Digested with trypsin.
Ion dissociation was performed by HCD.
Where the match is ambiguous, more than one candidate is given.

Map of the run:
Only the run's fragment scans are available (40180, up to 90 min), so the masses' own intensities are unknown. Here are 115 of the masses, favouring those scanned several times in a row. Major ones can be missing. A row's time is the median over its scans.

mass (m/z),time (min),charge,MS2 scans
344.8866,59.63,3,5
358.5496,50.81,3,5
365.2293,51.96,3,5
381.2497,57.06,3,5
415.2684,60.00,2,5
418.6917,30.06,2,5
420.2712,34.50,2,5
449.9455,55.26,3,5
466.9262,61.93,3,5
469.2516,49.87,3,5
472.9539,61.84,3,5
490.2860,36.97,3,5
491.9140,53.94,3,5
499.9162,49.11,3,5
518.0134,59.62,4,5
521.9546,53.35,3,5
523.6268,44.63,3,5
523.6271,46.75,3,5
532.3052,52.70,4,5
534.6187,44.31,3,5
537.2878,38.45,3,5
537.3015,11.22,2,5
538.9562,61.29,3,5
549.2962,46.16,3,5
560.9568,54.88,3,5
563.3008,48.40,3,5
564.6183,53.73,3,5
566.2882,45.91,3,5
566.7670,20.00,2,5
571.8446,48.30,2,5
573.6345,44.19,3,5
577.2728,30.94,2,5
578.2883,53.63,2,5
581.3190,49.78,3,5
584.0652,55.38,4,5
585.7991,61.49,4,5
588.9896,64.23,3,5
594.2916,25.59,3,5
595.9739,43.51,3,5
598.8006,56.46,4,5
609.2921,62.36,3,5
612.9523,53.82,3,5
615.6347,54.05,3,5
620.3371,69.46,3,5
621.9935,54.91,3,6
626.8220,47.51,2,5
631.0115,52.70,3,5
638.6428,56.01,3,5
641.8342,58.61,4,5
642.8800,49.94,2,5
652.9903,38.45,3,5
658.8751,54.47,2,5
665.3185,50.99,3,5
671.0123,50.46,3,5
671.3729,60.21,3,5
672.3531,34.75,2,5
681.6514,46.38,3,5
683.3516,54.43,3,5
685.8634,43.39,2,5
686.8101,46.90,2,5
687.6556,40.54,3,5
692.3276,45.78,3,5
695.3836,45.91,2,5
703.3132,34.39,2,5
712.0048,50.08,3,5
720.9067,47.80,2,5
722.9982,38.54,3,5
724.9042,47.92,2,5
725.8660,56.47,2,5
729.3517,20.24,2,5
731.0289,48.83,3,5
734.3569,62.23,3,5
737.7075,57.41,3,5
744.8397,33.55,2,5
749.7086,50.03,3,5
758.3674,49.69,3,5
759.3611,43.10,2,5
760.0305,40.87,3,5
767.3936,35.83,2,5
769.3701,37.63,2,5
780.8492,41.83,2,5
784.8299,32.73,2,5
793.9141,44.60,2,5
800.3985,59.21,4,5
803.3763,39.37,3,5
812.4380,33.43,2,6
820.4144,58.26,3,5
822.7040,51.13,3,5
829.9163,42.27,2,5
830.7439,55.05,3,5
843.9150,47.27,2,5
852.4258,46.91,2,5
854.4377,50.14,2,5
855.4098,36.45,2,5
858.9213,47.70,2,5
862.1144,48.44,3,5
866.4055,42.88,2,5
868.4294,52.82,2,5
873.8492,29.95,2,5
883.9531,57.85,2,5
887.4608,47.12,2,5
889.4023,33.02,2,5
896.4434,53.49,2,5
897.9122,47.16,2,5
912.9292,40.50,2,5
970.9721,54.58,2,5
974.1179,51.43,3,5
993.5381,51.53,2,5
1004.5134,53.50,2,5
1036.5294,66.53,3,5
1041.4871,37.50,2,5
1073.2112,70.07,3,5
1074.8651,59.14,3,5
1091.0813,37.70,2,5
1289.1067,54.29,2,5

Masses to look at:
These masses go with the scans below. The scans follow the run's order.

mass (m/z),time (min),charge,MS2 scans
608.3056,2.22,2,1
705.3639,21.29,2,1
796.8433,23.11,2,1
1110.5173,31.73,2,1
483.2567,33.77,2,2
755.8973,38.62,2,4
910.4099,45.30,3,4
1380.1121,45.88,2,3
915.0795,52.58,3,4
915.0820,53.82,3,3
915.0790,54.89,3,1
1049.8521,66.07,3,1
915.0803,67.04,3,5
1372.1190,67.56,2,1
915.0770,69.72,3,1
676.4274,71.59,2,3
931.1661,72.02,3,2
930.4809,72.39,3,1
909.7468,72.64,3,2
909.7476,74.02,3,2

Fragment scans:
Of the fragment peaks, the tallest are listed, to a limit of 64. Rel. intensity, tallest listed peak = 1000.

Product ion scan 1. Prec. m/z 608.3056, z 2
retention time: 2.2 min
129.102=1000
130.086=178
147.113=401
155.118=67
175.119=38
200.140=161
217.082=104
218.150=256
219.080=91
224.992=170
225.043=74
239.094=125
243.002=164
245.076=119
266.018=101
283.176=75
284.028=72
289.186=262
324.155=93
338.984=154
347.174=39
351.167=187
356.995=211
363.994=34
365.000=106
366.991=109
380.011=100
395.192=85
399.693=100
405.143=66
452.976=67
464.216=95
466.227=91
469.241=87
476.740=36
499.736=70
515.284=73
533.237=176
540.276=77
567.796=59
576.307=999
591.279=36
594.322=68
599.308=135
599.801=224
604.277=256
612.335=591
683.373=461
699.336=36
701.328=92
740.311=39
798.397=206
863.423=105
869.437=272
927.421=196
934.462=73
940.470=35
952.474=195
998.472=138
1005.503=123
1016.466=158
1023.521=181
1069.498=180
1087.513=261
Assigned peaks:
147.113  y1
218.150  y2
289.186  y3
515.284  y5
612.335  y6
683.373  y7
869.437  y9
1016.466  y10
1087.513  y11
200.140  b2
347.174  b3
533.237  b5
604.277  b6
701.328  b7
351.167  b7^2
399.693  b8^2
927.421  b9
464.216  b9^2
998.472  b10
499.736  b10^2
1069.498  b11
129.102  y1-H2O
130.086  y1-NH3
594.322  y6-H2O
952.474  y10-CH4SO
283.176  b3-CH4SO
469.241  b5-CH4SO
540.276  b6-CH4SO
863.423  b9-CH4SO
934.462  b10-CH4SO
1005.503  b11-CH4SO
576.307  p-CH4SO^2
599.308  p-H2O^2
219.080  int(AM(ox))
324.155  int(PPE)
395.192  int(APPE)
405.143  int(AM(ox)AD)
466.227  int(PPEAA)
Plausible peptides:
#1 KAM(ox)ADAPPEAAK [99%]

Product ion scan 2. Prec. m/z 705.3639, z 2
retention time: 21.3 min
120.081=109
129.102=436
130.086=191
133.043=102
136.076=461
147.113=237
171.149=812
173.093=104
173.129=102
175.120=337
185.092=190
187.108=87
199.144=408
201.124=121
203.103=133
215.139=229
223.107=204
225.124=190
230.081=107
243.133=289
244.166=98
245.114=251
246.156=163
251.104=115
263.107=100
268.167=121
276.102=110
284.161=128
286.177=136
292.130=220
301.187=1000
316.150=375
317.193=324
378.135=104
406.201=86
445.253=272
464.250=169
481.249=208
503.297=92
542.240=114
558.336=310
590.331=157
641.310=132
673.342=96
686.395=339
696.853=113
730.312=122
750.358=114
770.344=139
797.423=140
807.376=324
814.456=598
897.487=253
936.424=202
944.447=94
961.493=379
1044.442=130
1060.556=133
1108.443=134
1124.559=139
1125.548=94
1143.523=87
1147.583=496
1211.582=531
Assigned peaks:
175.120  y1
246.156  y2
317.193  y3
445.253  y4
558.336  y5
686.395  y6
814.456  y7
961.493  y8
481.249  y8^2
1124.559  y9
1211.582  y10
199.144  b2
286.177  b3
797.423  y7-NH3
897.487  y8-CH4SO
1060.556  y9-CH4SO
1147.583  y10-CH4SO
268.167  b3-H2O
171.149  a2
696.853  p-NH3^2
187.108  int(VS)
223.107  int(SY-CO)
251.104  int(SY)
276.102  int(M(ox)Q)
136.076  immonium Y
Plausible peptides:
#1 VVSYM(ox)QQLQAAR [99%]

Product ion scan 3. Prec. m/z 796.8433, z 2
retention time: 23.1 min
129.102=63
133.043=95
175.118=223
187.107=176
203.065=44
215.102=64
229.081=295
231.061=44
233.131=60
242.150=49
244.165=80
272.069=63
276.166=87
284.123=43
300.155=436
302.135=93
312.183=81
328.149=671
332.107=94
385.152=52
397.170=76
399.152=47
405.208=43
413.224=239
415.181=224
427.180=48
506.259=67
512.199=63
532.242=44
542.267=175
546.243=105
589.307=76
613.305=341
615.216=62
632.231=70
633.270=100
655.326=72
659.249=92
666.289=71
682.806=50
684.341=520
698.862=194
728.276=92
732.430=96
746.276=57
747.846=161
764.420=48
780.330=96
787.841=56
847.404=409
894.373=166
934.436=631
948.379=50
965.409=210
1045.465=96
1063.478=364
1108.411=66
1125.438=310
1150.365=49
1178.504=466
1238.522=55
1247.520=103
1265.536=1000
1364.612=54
Assigned peaks:
175.118  y1
413.224  y3
542.267  y4
613.305  y5
684.341  y6
847.404  y7
934.436  y8
1063.478  y9
532.242  y9^2
1178.504  y10
1265.536  y11
633.270  y11^2
1364.612  y12
682.806  y12^2
229.081  b2
328.149  b3
415.181  b4
659.249  b6
746.276  b7
1045.465  y9-H2O
1247.520  y11-H2O
397.170  b4-H2O
512.199  b5-H2O
728.276  b7-H2O
300.155  a3
787.841  p-H2O^2
187.107  int(VS)
203.065  int(SD)
215.102  int(DV)
284.123  int(DVS-H2O)
302.135  int(DVS)
332.107  int(SDE)
Plausible peptides:
#1 (ac)-ADVSDESYAAETHR [99%]

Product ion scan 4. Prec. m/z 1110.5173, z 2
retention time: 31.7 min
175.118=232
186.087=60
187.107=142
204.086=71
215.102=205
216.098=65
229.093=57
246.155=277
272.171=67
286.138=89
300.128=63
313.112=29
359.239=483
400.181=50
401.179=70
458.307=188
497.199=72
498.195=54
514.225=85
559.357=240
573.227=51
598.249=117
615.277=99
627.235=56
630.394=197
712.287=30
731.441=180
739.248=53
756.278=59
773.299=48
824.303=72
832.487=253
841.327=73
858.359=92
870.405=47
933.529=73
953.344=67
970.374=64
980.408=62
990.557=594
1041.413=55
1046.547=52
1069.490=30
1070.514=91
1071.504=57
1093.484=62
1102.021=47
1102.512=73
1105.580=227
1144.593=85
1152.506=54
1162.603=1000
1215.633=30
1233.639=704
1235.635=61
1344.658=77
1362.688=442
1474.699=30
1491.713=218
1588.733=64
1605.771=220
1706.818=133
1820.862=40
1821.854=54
Assigned peaks:
175.118  y1
246.155  y2
359.239  y3
458.307  y4
559.357  y5
630.394  y6
731.441  y7
832.487  y8
933.529  y9
990.557  y10
1105.580  y11
1162.603  y12
1233.639  y13
1362.688  y14
1491.713  y15
1605.771  y16
1706.818  y17
1820.862  y18
215.102  b2
286.138  b3
400.181  b4
514.225  b5
615.277  b6
858.359  b8
1144.593  y12-H2O
1215.633  y13-H2O
1344.658  y14-H2O
1474.699  y15-NH3
1588.733  y16-NH3
497.199  b5-NH3
598.249  b6-NH3
712.287  b7-NH3
841.327  b8-NH3
970.374  b9-NH3
1041.413  b10-NH3
187.107  a2
186.087  int(AN)
216.098  int(NT)
229.093  int(NN)
300.128  int(ANN)
401.179  int(ANNT)
1821.854  y18+i
Plausible peptides:
#1 DVANNTNEEAGDGTTTATVLAR [99%]

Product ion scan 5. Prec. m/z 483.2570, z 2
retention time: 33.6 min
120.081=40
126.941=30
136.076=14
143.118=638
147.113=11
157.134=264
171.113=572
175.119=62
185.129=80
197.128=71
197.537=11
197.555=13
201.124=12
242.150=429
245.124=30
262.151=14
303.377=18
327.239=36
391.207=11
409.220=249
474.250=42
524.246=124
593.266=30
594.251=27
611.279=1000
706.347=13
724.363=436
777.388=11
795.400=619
Assigned peaks:
175.119  y1
262.151  y2
409.220  y3
524.246  y4
611.279  y5
724.363  y6
795.400  y7
171.113  b2
242.150  b3
245.124  y2-NH3
391.207  y3-H2O
593.266  y5-H2O
594.251  y5-NH3
706.347  y6-H2O
777.388  y7-H2O
143.118  a2
474.250  p-H2O^2
157.134  int(LA-CO)
185.129  int(LA)
201.124  int(IS)
120.081  immonium F
Plausible peptides:
#1 GLAISDFSR [99%]

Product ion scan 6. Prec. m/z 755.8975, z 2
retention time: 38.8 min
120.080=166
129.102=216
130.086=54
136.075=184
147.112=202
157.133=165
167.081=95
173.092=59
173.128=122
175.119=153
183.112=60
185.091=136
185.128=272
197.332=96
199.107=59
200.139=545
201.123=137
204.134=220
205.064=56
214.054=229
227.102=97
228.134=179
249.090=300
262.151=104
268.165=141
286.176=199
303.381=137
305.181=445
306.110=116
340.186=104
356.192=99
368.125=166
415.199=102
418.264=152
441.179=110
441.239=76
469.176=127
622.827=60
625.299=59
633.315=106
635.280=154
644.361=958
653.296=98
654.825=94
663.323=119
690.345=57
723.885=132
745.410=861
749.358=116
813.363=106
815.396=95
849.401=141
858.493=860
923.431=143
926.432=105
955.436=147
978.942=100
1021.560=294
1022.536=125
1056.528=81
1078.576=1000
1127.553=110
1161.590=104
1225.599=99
Assigned peaks:
147.112  y1
204.134  y2
305.181  y3
418.264  y4
644.361  y6
745.410  y7
858.493  y8
1021.560  y9
1078.576  y10
185.128  b2
286.176  b3
653.296  b6
129.102  y1-H2O
130.086  y1-NH3
654.825  y12-H2O^2
690.345  y13-H2O^2
268.165  b3-H2O
415.199  b4-H2O
635.280  b6-H2O
157.133  a2
625.299  a6
173.092  int(AT)
199.107  int(TP)
205.064  int(M(ox)G)
227.102  int(PE)
249.090  int(TM(ox))
306.110  int(TM(ox)G)
340.186  int(PEI)
368.125  int(M(ox)GY)
469.176  int(TM(ox)GY)
136.075  immonium Y
Plausible peptides:
#1 LATM(ox)GYITPEITGK [99%]

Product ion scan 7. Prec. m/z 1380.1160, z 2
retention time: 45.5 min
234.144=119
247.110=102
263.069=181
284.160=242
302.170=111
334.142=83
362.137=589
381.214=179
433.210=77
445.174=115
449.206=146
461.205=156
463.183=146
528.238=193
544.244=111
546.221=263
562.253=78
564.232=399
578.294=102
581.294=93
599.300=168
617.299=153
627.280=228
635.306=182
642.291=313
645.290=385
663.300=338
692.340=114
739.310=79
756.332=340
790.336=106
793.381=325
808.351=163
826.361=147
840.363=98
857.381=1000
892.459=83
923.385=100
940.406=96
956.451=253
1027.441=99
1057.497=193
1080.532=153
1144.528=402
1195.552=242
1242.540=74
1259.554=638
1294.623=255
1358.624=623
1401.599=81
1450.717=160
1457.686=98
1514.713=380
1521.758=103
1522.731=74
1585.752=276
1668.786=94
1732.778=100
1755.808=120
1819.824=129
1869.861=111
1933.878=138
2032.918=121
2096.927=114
Assigned peaks:
234.144  y2
381.214  y3
642.291  y5
756.332  y6
857.381  y7
956.451  y8
1057.497  y9
1144.528  y10
1259.554  y11
1358.624  y12
1457.686  y13
1514.713  y14
1585.752  y15
793.381  y15^2
302.170  b3
433.210  b4
1401.599  b13
578.294  y5-CH4SO
739.310  y6-NH3
1080.532  y10-CH4SO
1195.552  y11-CH4SO
1294.623  y12-CH4SO
1450.717  y14-CH4SO
1521.758  y15-CH4SO
284.160  b3-H2O
Plausible peptides:
#1 TTVMDVYNSM(diox)AGVVDSTVTNNM(ox)FSK [80%]

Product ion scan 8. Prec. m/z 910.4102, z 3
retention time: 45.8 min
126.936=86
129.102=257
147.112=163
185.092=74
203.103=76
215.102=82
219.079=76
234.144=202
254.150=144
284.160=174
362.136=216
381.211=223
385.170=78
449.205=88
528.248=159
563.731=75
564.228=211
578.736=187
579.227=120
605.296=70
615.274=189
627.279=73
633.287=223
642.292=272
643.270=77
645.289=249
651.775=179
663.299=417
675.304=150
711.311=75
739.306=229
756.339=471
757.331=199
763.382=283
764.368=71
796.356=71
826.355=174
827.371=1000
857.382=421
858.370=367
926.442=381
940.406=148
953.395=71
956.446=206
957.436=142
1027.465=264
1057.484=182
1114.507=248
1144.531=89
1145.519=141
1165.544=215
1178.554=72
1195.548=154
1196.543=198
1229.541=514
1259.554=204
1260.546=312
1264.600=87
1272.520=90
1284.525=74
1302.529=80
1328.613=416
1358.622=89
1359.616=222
Assigned peaks:
147.112  y1
234.144  y2
381.211  y3
528.248  y4
642.292  y5
756.339  y6
857.382  y7
956.446  y8
1057.484  y9
1144.531  y10
1259.554  y11
1358.622  y12
203.103  b2
129.102  y1-H2O
739.306  y6-NH3
185.092  b2-H2O
284.160  b3-H2O
1359.616  y12+i
Plausible peptides:
#1 TTVMDVYN(deam)SMAGVVDSTVTNNM(ox)FSK isolated at M+1 [85%]

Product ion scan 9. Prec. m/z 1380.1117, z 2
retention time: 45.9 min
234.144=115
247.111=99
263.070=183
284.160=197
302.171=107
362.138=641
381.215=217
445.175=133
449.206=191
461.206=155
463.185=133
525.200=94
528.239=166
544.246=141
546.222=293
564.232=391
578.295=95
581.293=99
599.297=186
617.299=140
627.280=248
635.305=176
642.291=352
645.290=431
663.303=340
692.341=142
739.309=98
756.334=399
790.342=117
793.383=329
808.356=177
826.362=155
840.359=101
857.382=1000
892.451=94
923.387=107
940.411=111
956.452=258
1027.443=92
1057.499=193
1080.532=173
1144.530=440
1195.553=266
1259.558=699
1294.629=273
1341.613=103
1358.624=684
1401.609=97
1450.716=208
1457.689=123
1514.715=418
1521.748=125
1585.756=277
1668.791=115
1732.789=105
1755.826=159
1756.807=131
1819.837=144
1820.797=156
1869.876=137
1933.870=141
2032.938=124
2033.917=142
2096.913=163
Assigned peaks:
234.144  y2
381.215  y3
642.291  y5
756.334  y6
857.382  y7
956.452  y8
1057.499  y9
1144.530  y10
1259.558  y11
1358.624  y12
1457.689  y13
1514.715  y14
1585.756  y15
793.383  y15^2
302.171  b3
1401.609  b13
578.295  y5-CH4SO
692.341  y6-CH4SO
739.309  y6-NH3
840.359  y7-NH3
892.451  y8-CH4SO
1080.532  y10-CH4SO
1195.553  y11-CH4SO
1294.629  y12-CH4SO
1341.613  y12-NH3
1450.716  y14-CH4SO
1521.748  y15-CH4SO
284.160  b3-H2O
Plausible peptides:
#1 TTVMDVYNSM(diox)AGVVDSTVTNNM(ox)FSK [50%]
#2 TTVM(diox)DVYNSMAGVVDSTVTNNM(ox)FSK [40%]
Too few site-determining ions to place the modification firmly.

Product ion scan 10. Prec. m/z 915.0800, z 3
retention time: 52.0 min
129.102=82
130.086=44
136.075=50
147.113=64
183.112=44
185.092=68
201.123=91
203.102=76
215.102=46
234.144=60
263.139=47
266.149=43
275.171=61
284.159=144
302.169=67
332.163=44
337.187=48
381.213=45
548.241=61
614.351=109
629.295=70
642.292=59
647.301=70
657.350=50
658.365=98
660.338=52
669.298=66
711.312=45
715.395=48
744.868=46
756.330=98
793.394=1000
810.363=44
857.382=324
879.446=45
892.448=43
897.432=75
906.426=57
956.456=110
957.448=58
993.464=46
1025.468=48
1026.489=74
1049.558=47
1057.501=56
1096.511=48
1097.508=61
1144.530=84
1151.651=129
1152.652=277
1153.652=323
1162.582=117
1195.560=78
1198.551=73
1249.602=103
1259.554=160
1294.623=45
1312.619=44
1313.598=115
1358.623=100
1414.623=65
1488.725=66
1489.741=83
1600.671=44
Assigned peaks:
147.113  y1
234.144  y2
381.213  y3
642.292  y5
756.330  y6
857.382  y7
956.456  y8
1057.501  y9
1144.530  y10
1259.554  y11
1358.623  y12
793.394  y15^2
203.102  b2
302.169  b3
548.241  b5
647.301  b6
810.363  b7
129.102  y1-H2O
130.086  y1-NH3
892.448  y8-CH4SO
1195.560  y11-CH4SO
1294.623  y12-CH4SO
185.092  b2-H2O
284.159  b3-H2O
629.295  b6-H2O
183.112  int(TV-H2O)
201.123  int(TV)
215.102  int(DV)
263.139  int(VY)
332.163  int(TVM)
136.075  immonium Y
Plausible peptides:
#1 TTVMDVYNSM(ox)AGVVDSTVTNNM(ox)FSK [99%]

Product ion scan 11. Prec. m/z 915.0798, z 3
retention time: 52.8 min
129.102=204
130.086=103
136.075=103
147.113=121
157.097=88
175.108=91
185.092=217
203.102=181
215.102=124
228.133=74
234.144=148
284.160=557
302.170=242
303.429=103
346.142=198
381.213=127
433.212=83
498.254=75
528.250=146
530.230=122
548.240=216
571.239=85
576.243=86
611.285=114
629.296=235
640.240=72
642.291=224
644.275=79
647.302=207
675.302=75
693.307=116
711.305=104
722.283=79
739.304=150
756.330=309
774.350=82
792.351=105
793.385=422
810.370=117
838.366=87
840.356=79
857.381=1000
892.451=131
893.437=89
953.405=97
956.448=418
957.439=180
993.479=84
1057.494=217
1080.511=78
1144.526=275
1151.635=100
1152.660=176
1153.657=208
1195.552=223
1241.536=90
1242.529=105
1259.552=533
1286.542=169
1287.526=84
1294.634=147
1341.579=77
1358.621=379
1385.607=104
The same precursor as scan 10. Shared peaks include scan 10's y6, y7, y8, y9, y10, y11, y12 and y15^2.
Assigned peaks:
147.113  y1
234.144  y2
381.213  y3
528.250  y4
642.291  y5
756.330  y6
857.381  y7
956.448  y8
1057.494  y9
1144.526  y10
1259.552  y11
1358.621  y12
793.385  y15^2
203.102  b2
302.170  b3
433.212  b4
548.240  b5
647.302  b6
810.370  b7
1286.542  b12
1385.607  b13
129.102  y1-H2O
130.086  y1-NH3
739.304  y6-NH3
840.356  y7-NH3
892.451  y8-CH4SO
1195.552  y11-CH4SO
1241.536  y11-H2O
1242.529  y11-NH3
1294.634  y12-CH4SO
185.092  b2-H2O
284.160  b3-H2O
530.230  b5-H2O
629.296  b6-H2O
792.351  b7-H2O
175.108  a2
157.097  int(GV)
215.102  int(DV)
228.133  int(AGV)
346.142  int(VMD)
136.075  immonium Y
Plausible peptides:
#1 TTVMDVYNSM(ox)AGVVDSTVTNNM(ox)FSK [99%]

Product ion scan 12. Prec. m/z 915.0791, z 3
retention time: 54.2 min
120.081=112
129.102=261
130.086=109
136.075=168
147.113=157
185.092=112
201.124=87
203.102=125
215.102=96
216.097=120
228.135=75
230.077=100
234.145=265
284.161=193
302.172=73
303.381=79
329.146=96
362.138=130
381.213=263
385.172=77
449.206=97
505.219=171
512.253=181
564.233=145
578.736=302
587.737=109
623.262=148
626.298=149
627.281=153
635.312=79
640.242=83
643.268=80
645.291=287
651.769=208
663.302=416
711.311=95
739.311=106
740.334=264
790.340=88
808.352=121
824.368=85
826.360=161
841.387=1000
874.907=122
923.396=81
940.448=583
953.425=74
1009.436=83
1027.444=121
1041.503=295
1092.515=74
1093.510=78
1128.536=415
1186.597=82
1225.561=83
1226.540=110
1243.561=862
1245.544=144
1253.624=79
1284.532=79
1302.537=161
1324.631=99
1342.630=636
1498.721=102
Same precursor as scan 11. A modification may sit on another residue here, which would move the fragments between the two sites. Shared peaks include that scan's b2, b3, y1, y2 and y3.
Assigned peaks:
147.113  y1
234.145  y2
381.213  y3
512.253  y4
626.298  y5
740.334  y6
841.387  y7
940.448  y8
1041.503  y9
1128.536  y10
1243.561  y11
1342.630  y12
1498.721  y14
203.102  b2
302.172  b3
449.206  b4
564.233  b5
663.302  b6
826.360  b7
1027.444  b9
1302.537  b12
129.102  y1-H2O
130.086  y1-NH3
824.368  y7-NH3
1225.561  y11-H2O
1226.540  y11-NH3
1324.631  y12-H2O
185.092  b2-H2O
284.161  b3-H2O
645.291  b6-H2O
808.352  b7-H2O
1009.436  b9-H2O
1284.532  b12-H2O
201.124  int(TV)
215.102  int(DV)
216.097  int(TN)
228.135  int(AGV)
362.138  int(VM(ox)D)
120.081  immonium F
136.075  immonium Y
Plausible peptides:
#1 TTVM(ox)DVYNSM(ox)AGVVDSTVTNNMFSK [99%]

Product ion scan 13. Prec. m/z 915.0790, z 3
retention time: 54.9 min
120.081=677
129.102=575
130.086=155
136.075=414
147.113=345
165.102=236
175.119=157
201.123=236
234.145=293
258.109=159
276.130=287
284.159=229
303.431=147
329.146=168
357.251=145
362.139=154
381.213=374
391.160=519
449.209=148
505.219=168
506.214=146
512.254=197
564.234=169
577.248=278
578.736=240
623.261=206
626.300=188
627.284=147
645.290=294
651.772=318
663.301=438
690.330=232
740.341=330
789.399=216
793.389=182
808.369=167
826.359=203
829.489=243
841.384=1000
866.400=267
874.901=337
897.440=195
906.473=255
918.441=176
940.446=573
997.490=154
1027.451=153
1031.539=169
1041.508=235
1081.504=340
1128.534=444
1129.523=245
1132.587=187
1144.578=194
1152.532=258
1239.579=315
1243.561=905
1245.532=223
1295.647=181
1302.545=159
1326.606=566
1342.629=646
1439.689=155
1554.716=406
Same precursor as scan 12. Shared peaks include scan 12's y5, y6, y7, y8, y9, y10, y11 and y12.
Assigned peaks:
147.113  y1
234.145  y2
381.213  y3
512.254  y4
626.300  y5
740.341  y6
841.384  y7
940.446  y8
1041.508  y9
1128.534  y10
1243.561  y11
1342.629  y12
449.209  b4
564.234  b5
663.301  b6
826.359  b7
1027.451  b9
1302.545  b12
129.102  y1-H2O
130.086  y1-NH3
1081.504  y20-H2O^2
284.159  b3-H2O
645.290  b6-H2O
201.123  int(TV)
362.139  int(VM(ox)D)
120.081  immonium F
136.075  immonium Y
Plausible peptides:
#1 TTVM(ox)DVYNSM(ox)AGVVDSTVTNNMFSK [99%]

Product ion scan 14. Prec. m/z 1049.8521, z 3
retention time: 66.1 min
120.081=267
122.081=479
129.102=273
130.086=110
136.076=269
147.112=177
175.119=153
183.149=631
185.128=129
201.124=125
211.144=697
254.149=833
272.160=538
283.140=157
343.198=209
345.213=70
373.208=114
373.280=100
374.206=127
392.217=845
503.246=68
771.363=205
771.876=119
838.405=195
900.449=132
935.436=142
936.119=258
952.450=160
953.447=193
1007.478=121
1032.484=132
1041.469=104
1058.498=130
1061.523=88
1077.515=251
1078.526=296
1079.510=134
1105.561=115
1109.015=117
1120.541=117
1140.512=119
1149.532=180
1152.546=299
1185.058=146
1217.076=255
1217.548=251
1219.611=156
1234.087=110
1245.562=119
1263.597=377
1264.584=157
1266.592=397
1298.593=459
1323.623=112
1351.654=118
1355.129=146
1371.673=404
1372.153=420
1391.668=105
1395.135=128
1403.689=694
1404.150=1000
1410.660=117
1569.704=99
Assigned peaks: none made
Plausible peptides: none found

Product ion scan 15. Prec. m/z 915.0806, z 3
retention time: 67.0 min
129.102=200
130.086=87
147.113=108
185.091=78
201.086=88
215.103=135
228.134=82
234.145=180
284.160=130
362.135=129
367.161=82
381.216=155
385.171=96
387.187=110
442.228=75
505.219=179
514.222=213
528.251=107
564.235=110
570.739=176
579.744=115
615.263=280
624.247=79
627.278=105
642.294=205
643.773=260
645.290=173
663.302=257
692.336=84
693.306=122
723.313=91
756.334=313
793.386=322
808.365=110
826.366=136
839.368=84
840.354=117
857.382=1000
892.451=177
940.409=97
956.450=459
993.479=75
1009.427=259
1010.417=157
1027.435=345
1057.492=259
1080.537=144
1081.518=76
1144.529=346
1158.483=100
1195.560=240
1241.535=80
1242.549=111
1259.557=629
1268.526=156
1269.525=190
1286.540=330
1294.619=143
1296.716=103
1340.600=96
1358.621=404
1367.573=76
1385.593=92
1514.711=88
The same precursor as scan 10, but 15 min later. A modification may sit on another residue here, which would move the fragments between the two sites. Recurring here: scan 10's y6, y7, y8, y9, y10, y11, y12 and y15^2.
Assigned peaks:
147.113  y1
234.145  y2
381.216  y3
528.251  y4
642.294  y5
756.334  y6
857.382  y7
956.450  y8
1057.492  y9
1144.529  y10
1259.557  y11
1358.621  y12
1514.711  y14
793.386  y15^2
564.235  b5
663.302  b6
826.366  b7
940.409  b8
1027.435  b9
1158.483  b10
1286.540  b12
1385.593  b13
129.102  y1-H2O
130.086  y1-NH3
692.336  y6-CH4SO
839.368  y7-H2O
840.354  y7-NH3
892.451  y8-CH4SO
1080.537  y10-CH4SO
1195.560  y11-CH4SO
1241.535  y11-H2O
1294.619  y12-CH4SO
1340.600  y12-H2O
185.091  b2-H2O
284.160  b3-H2O
645.290  b6-H2O
808.365  b7-H2O
1009.427  b9-H2O
1010.417  b9-NH3
1268.526  b12-H2O
1269.525  b12-NH3
215.103  int(DV)
228.134  int(AGV)
362.135  int(VM(ox)D)
1242.549  y11-H2O+i
Plausible peptides:
#1 TTVM(ox)DVYNSMAGVVDSTVTNNM(ox)FSK [99%]

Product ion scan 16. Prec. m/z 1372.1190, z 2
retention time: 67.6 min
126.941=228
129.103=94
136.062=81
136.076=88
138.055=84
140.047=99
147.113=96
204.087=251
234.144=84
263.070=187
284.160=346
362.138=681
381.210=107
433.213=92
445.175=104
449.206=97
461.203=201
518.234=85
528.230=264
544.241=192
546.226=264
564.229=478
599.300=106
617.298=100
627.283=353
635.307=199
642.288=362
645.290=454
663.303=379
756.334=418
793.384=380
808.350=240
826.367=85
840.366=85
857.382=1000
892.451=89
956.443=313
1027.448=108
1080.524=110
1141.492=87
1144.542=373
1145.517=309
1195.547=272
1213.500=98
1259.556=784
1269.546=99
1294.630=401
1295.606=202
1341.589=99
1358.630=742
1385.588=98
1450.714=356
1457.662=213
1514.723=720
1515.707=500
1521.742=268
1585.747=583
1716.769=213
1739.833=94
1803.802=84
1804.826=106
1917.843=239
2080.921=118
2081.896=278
Same neutral mass as scan 15, at another charge. The peaks in common include scan 15's y6, y7, y8, y10, y11, y12, y14 and y15^2.
Assigned peaks:
147.113  y1
234.144  y2
381.210  y3
642.288  y5
756.334  y6
857.382  y7
956.443  y8
1144.542  y10
1259.556  y11
1358.630  y12
1514.723  y14
1585.747  y15
793.384  y15^2
1716.769  y16
1803.802  y17
1917.843  y18
2080.921  y19
449.206  b4
564.229  b5
663.303  b6
826.367  b7
1027.448  b9
1385.588  b13
129.103  y1-H2O
840.366  y7-NH3
892.451  y8-CH4SO
1080.524  y10-CH4SO
1294.630  y12-CH4SO
1341.589  y12-NH3
1450.714  y14-CH4SO
1521.742  y15-CH4SO
1739.833  y17-CH4SO
284.160  b3-H2O
546.226  b5-H2O
599.300  b6-CH4SO
645.290  b6-H2O
808.350  b7-H2O
635.307  a6
263.070  int(M(ox)D)
362.138  int(VM(ox)D)
461.203  int(VM(ox)DV)
136.076  immonium Y
Plausible peptides:
#1 TTVM(ox)DVYNSMAGVVDSTVTNNM(ox)FSK [99%]

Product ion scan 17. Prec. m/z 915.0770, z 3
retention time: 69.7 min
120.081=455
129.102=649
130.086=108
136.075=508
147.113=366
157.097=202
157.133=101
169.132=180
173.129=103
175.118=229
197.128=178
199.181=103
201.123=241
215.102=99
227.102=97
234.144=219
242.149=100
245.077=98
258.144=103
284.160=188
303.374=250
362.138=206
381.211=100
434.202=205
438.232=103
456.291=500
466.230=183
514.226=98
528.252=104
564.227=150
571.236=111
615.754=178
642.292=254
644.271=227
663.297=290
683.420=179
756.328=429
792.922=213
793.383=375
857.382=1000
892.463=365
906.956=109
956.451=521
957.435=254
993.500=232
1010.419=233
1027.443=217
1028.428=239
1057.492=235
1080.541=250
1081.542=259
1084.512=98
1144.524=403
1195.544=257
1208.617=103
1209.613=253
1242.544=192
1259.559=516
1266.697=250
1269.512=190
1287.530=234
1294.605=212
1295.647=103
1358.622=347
The same precursor as scan 13, but 15 min later. A modification may sit on another residue here, which would move the fragments between the two sites. The peaks in common include that scan's b5, b6, b9, y1, y2 and y3.
Assigned peaks:
147.113  y1
234.144  y2
381.211  y3
528.252  y4
642.292  y5
756.328  y6
857.382  y7
956.451  y8
1057.492  y9
1144.524  y10
1259.559  y11
1358.622  y12
793.383  y15^2
564.227  b5
663.297  b6
1027.443  b9
129.102  y1-H2O
130.086  y1-NH3
993.500  y9-CH4SO
1242.544  y11-NH3
284.160  b3-H2O
1010.419  b9-NH3
1269.512  b12-NH3
157.097  int(GV)
173.129  int(TV-CO)
201.123  int(TV)
215.102  int(DV)
362.138  int(VM(ox)D)
120.081  immonium F
136.075  immonium Y
Plausible peptides:
#1 TTVM(ox)DVYNSMAGVVDSTVTNNM(ox)FSK [99%]

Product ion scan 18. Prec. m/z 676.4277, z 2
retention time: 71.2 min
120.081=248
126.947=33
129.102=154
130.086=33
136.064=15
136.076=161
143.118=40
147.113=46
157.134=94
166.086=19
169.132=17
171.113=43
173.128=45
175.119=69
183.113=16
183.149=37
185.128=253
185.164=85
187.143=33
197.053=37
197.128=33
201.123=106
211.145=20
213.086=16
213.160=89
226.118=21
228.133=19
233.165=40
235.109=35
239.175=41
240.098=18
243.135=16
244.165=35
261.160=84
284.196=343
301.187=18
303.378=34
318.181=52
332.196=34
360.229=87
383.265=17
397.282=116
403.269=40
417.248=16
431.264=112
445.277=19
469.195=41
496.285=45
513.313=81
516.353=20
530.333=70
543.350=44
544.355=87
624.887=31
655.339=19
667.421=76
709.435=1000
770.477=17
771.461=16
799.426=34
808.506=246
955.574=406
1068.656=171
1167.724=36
Assigned peaks:
175.119  y1
513.313  y4
709.435  y6
808.506  y7
955.574  y8
1068.656  y9
1167.724  y10
185.128  b2
284.196  b3
397.282  b4
544.355  b5
496.285  y4-NH3
157.134  a2
516.353  a5
667.421  p-H2O^2
169.132  int(VP-CO)
185.164  int(IV-CO)
197.128  int(VP)
213.160  int(IV)
226.118  int(PQ)
233.165  int(IF-CO)
261.160  int(IF)
360.229  int(VIF)
120.081  immonium F
Plausible peptides:
#1 AIVIFVPVPQIR [99%]

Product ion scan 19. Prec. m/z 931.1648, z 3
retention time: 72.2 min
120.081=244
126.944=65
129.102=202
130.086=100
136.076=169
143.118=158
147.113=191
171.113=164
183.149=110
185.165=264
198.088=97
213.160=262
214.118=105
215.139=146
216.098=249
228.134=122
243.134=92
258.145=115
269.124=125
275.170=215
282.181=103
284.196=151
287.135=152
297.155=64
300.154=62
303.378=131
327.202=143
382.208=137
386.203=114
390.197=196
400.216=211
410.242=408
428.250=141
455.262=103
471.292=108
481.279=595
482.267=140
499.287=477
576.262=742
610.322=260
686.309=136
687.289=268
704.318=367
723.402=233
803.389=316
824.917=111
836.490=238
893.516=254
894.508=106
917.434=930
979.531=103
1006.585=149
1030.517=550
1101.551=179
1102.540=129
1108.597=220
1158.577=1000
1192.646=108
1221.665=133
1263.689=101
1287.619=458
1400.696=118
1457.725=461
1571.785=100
Assigned peaks:
147.113  y1
275.170  y2
390.197  y3
576.262  y5
704.318  y6
803.389  y7
917.434  y8
1030.517  y9
1101.551  y10
1158.577  y11
1287.619  y12
1400.696  y13
1457.725  y14
213.160  b2
327.202  b3
428.250  b4
499.287  b5
1108.597  b11
129.102  y1-H2O
130.086  y1-NH3
258.145  y2-NH3
686.309  y6-H2O
687.289  y6-NH3
410.242  b4-H2O
481.279  b5-H2O
482.267  b5-NH3
185.165  a2
471.292  a5
143.118  int(LG-CO)
171.113  int(LG)
198.088  int(NT-H2O)
214.118  int(VN)
215.139  int(EL-CO)
216.098  int(NT)
228.134  int(IN)
243.134  int(EL)
269.124  int(NTA-H2O)
282.181  int(APL)
284.196  int(LLG)
287.135  int(NTA)
300.154  int(GLE)
386.203  int(VNTA)
455.262  int(INVQ)
610.322  int(PLAQAE)
Plausible peptides:
#1 LVNTAPLAQAELLGLEGAINVQGEDQK [99%]

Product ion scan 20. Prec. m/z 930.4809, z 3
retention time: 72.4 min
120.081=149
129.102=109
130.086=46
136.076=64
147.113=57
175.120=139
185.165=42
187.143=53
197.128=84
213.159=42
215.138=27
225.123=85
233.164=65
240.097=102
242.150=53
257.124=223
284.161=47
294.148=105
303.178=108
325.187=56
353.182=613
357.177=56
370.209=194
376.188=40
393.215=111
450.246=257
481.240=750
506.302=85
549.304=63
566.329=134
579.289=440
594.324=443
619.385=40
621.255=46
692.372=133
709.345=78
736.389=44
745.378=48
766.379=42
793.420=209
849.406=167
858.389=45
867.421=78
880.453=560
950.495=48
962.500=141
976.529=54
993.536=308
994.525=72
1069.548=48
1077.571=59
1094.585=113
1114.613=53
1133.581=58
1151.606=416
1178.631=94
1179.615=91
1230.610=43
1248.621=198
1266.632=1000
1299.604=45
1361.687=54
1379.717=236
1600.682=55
Assigned peaks:
147.113  y1
294.148  y2
393.215  y3
506.302  y4
619.385  y5
976.529  y8
1077.571  y9
1178.631  y10
736.389  b6
950.495  b8
129.102  y1-H2O
130.086  y1-NH3
376.188  y3-NH3
120.081  immonium F
Plausible peptides:
#1 EAFKIFDVDNSETITTDELLLVM(ox)K isolated at M+2 [85%]

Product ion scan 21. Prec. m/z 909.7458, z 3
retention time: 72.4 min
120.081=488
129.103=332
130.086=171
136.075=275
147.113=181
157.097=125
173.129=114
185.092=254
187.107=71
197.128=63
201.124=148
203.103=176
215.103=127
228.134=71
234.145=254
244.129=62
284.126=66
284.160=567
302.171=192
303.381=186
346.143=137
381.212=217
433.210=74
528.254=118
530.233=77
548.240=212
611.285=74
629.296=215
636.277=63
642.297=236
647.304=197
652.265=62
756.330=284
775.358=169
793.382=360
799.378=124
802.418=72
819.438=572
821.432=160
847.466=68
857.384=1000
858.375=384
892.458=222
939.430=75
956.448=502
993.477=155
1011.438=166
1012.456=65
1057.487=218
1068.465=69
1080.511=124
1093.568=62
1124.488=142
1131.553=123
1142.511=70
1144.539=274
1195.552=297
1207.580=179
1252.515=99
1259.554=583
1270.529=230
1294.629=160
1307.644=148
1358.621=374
Compared with scan 17, this peptide measures about 15.99 Da lighter. Shared peaks include that scan's y6, y7, y8, y9, y10, y11, y12 and y15^2. Moved by the same mass: that scan's b5 to 548.240, b6 to 647.304, b9 to 1011.438.
Assigned peaks:
147.113  y1
234.145  y2
381.212  y3
528.254  y4
642.297  y5
756.330  y6
857.384  y7
956.448  y8
1057.487  y9
1144.539  y10
1259.554  y11
1358.621  y12
793.382  y15^2
203.103  b2
302.171  b3
433.210  b4
548.240  b5
647.304  b6
1011.438  b9
1270.529  b12
129.103  y1-H2O
130.086  y1-NH3
939.430  y8-NH3
1195.552  y11-CH4SO
1294.629  y12-CH4SO
185.092  b2-H2O
284.160  b3-H2O
530.233  b5-H2O
629.296  b6-H2O
1124.488  b10-H2O
1252.515  b12-H2O
157.097  int(GV)
173.129  int(TV-CO)
187.107  int(DV-CO)
201.124  int(TV)
215.103  int(DV)
228.134  int(AGV)
346.143  int(VMD)
120.081  immonium F
136.075  immonium Y
Plausible peptides:
#1 TTVMDVYNSMAGVVDSTVTNNM(ox)FSK [99%]

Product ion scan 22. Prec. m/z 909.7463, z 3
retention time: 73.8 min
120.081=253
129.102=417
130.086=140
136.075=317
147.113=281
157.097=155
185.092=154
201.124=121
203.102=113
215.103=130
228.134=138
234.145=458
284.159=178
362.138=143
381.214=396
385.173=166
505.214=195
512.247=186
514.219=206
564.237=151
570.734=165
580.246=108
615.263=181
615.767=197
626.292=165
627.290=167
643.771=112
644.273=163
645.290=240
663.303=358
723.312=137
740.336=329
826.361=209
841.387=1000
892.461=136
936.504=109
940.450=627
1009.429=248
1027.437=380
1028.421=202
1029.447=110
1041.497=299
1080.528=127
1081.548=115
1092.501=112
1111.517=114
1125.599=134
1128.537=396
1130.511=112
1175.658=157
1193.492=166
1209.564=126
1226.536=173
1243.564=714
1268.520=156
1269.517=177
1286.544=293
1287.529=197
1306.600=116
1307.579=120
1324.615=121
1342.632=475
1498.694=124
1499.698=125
The same precursor as scan 21. A modification may sit on another residue here, which would move the fragments between the two sites. Shared peaks include scan 21's b2, y1, y2 and y3.
Assigned peaks:
147.113  y1
234.145  y2
381.214  y3
512.247  y4
626.292  y5
740.336  y6
841.387  y7
940.450  y8
1041.497  y9
1128.537  y10
1243.564  y11
1342.632  y12
203.102  b2
564.237  b5
663.303  b6
826.361  b7
1027.437  b9
1286.544  b12
129.102  y1-H2O
130.086  y1-NH3
723.312  y6-NH3
1111.517  y10-NH3
1226.536  y11-NH3
1324.615  y12-H2O
185.092  b2-H2O
284.159  b3-H2O
645.290  b6-H2O
1009.429  b9-H2O
1268.520  b12-H2O
1269.517  b12-NH3
157.097  int(GV)
201.124  int(TV)
215.103  int(DV)
228.134  int(AGV)
362.138  int(VM(ox)D)
120.081  immonium F
136.075  immonium Y
Plausible peptides:
#1 TTVM(ox)DVYNSMAGVVDSTVTNNMFSK [99%]

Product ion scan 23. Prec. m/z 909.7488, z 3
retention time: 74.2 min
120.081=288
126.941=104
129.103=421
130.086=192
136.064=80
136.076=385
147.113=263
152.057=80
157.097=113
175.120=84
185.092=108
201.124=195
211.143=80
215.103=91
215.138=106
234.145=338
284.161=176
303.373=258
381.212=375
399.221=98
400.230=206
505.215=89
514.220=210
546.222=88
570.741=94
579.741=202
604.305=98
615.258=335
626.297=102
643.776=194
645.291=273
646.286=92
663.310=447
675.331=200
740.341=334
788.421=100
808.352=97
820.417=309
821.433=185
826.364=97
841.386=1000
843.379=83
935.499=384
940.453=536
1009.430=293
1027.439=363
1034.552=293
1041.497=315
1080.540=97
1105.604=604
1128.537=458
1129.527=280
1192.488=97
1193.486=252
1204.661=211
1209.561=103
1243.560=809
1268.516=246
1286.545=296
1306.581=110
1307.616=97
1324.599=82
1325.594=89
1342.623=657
Same precursor as scan 22 and at about the same time. Recurring here: scan 22's y5, y6, y7, y8, y9, y10, y11 and y12.
Assigned peaks:
147.113  y1
234.145  y2
381.212  y3
626.297  y5
740.341  y6
841.386  y7
940.453  y8
1041.497  y9
1128.537  y10
1243.560  y11
1342.623  y12
826.364  b7
1027.439  b9
1286.545  b12
129.103  y1-H2O
130.086  y1-NH3
1325.594  y12-NH3
185.092  b2-H2O
284.161  b3-H2O
546.222  b5-H2O
645.291  b6-H2O
808.352  b7-H2O
1009.430  b9-H2O
1268.516  b12-H2O
157.097  int(GV)
201.124  int(TV)
215.103  int(DV)
120.081  immonium F
136.076  immonium Y
Plausible peptides:
#1 TTVM(ox)DVYNSMAGVVDSTVTNNMFSK [99%]

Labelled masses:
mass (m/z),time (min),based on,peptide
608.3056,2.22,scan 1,KAM(ox)ADAPPEAAK
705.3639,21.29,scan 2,VVSYM(ox)QQLQAAR
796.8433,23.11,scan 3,(ac)-ADVSDESYAAETHR
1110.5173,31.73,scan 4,DVANNTNEEAGDGTTTATVLAR
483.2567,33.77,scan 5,GLAISDFSR
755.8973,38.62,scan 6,LATM(ox)GYITPEITGK
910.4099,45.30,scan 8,TTVMDVYN(deam)SMAGVVDSTVTNNM(ox)FSK isolated at M+1
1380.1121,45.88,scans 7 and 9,TTVMDVYNSM(diox)AGVVDSTVTNNM(ox)FSK (uncertain)
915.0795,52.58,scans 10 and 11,TTVMDVYNSM(ox)AGVVDSTVTNNM(ox)FSK
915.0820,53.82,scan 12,TTVM(ox)DVYNSM(ox)AGVVDSTVTNNMFSK
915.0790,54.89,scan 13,TTVM(ox)DVYNSM(ox)AGVVDSTVTNNMFSK
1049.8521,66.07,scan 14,unassigned
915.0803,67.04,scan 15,TTVM(ox)DVYNSMAGVVDSTVTNNM(ox)FSK
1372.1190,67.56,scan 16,TTVM(ox)DVYNSMAGVVDSTVTNNM(ox)FSK
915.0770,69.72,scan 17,TTVM(ox)DVYNSMAGVVDSTVTNNM(ox)FSK
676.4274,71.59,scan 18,AIVIFVPVPQIR
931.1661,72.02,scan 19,LVNTAPLAQAELLGLEGAINVQGEDQK
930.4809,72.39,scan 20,EAFKIFDVDNSETITTDELLLVM(ox)K isolated at M+2
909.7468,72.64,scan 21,TTVMDVYNSMAGVVDSTVTNNM(ox)FSK
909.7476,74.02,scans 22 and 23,TTVM(ox)DVYNSMAGVVDSTVTNNMFSK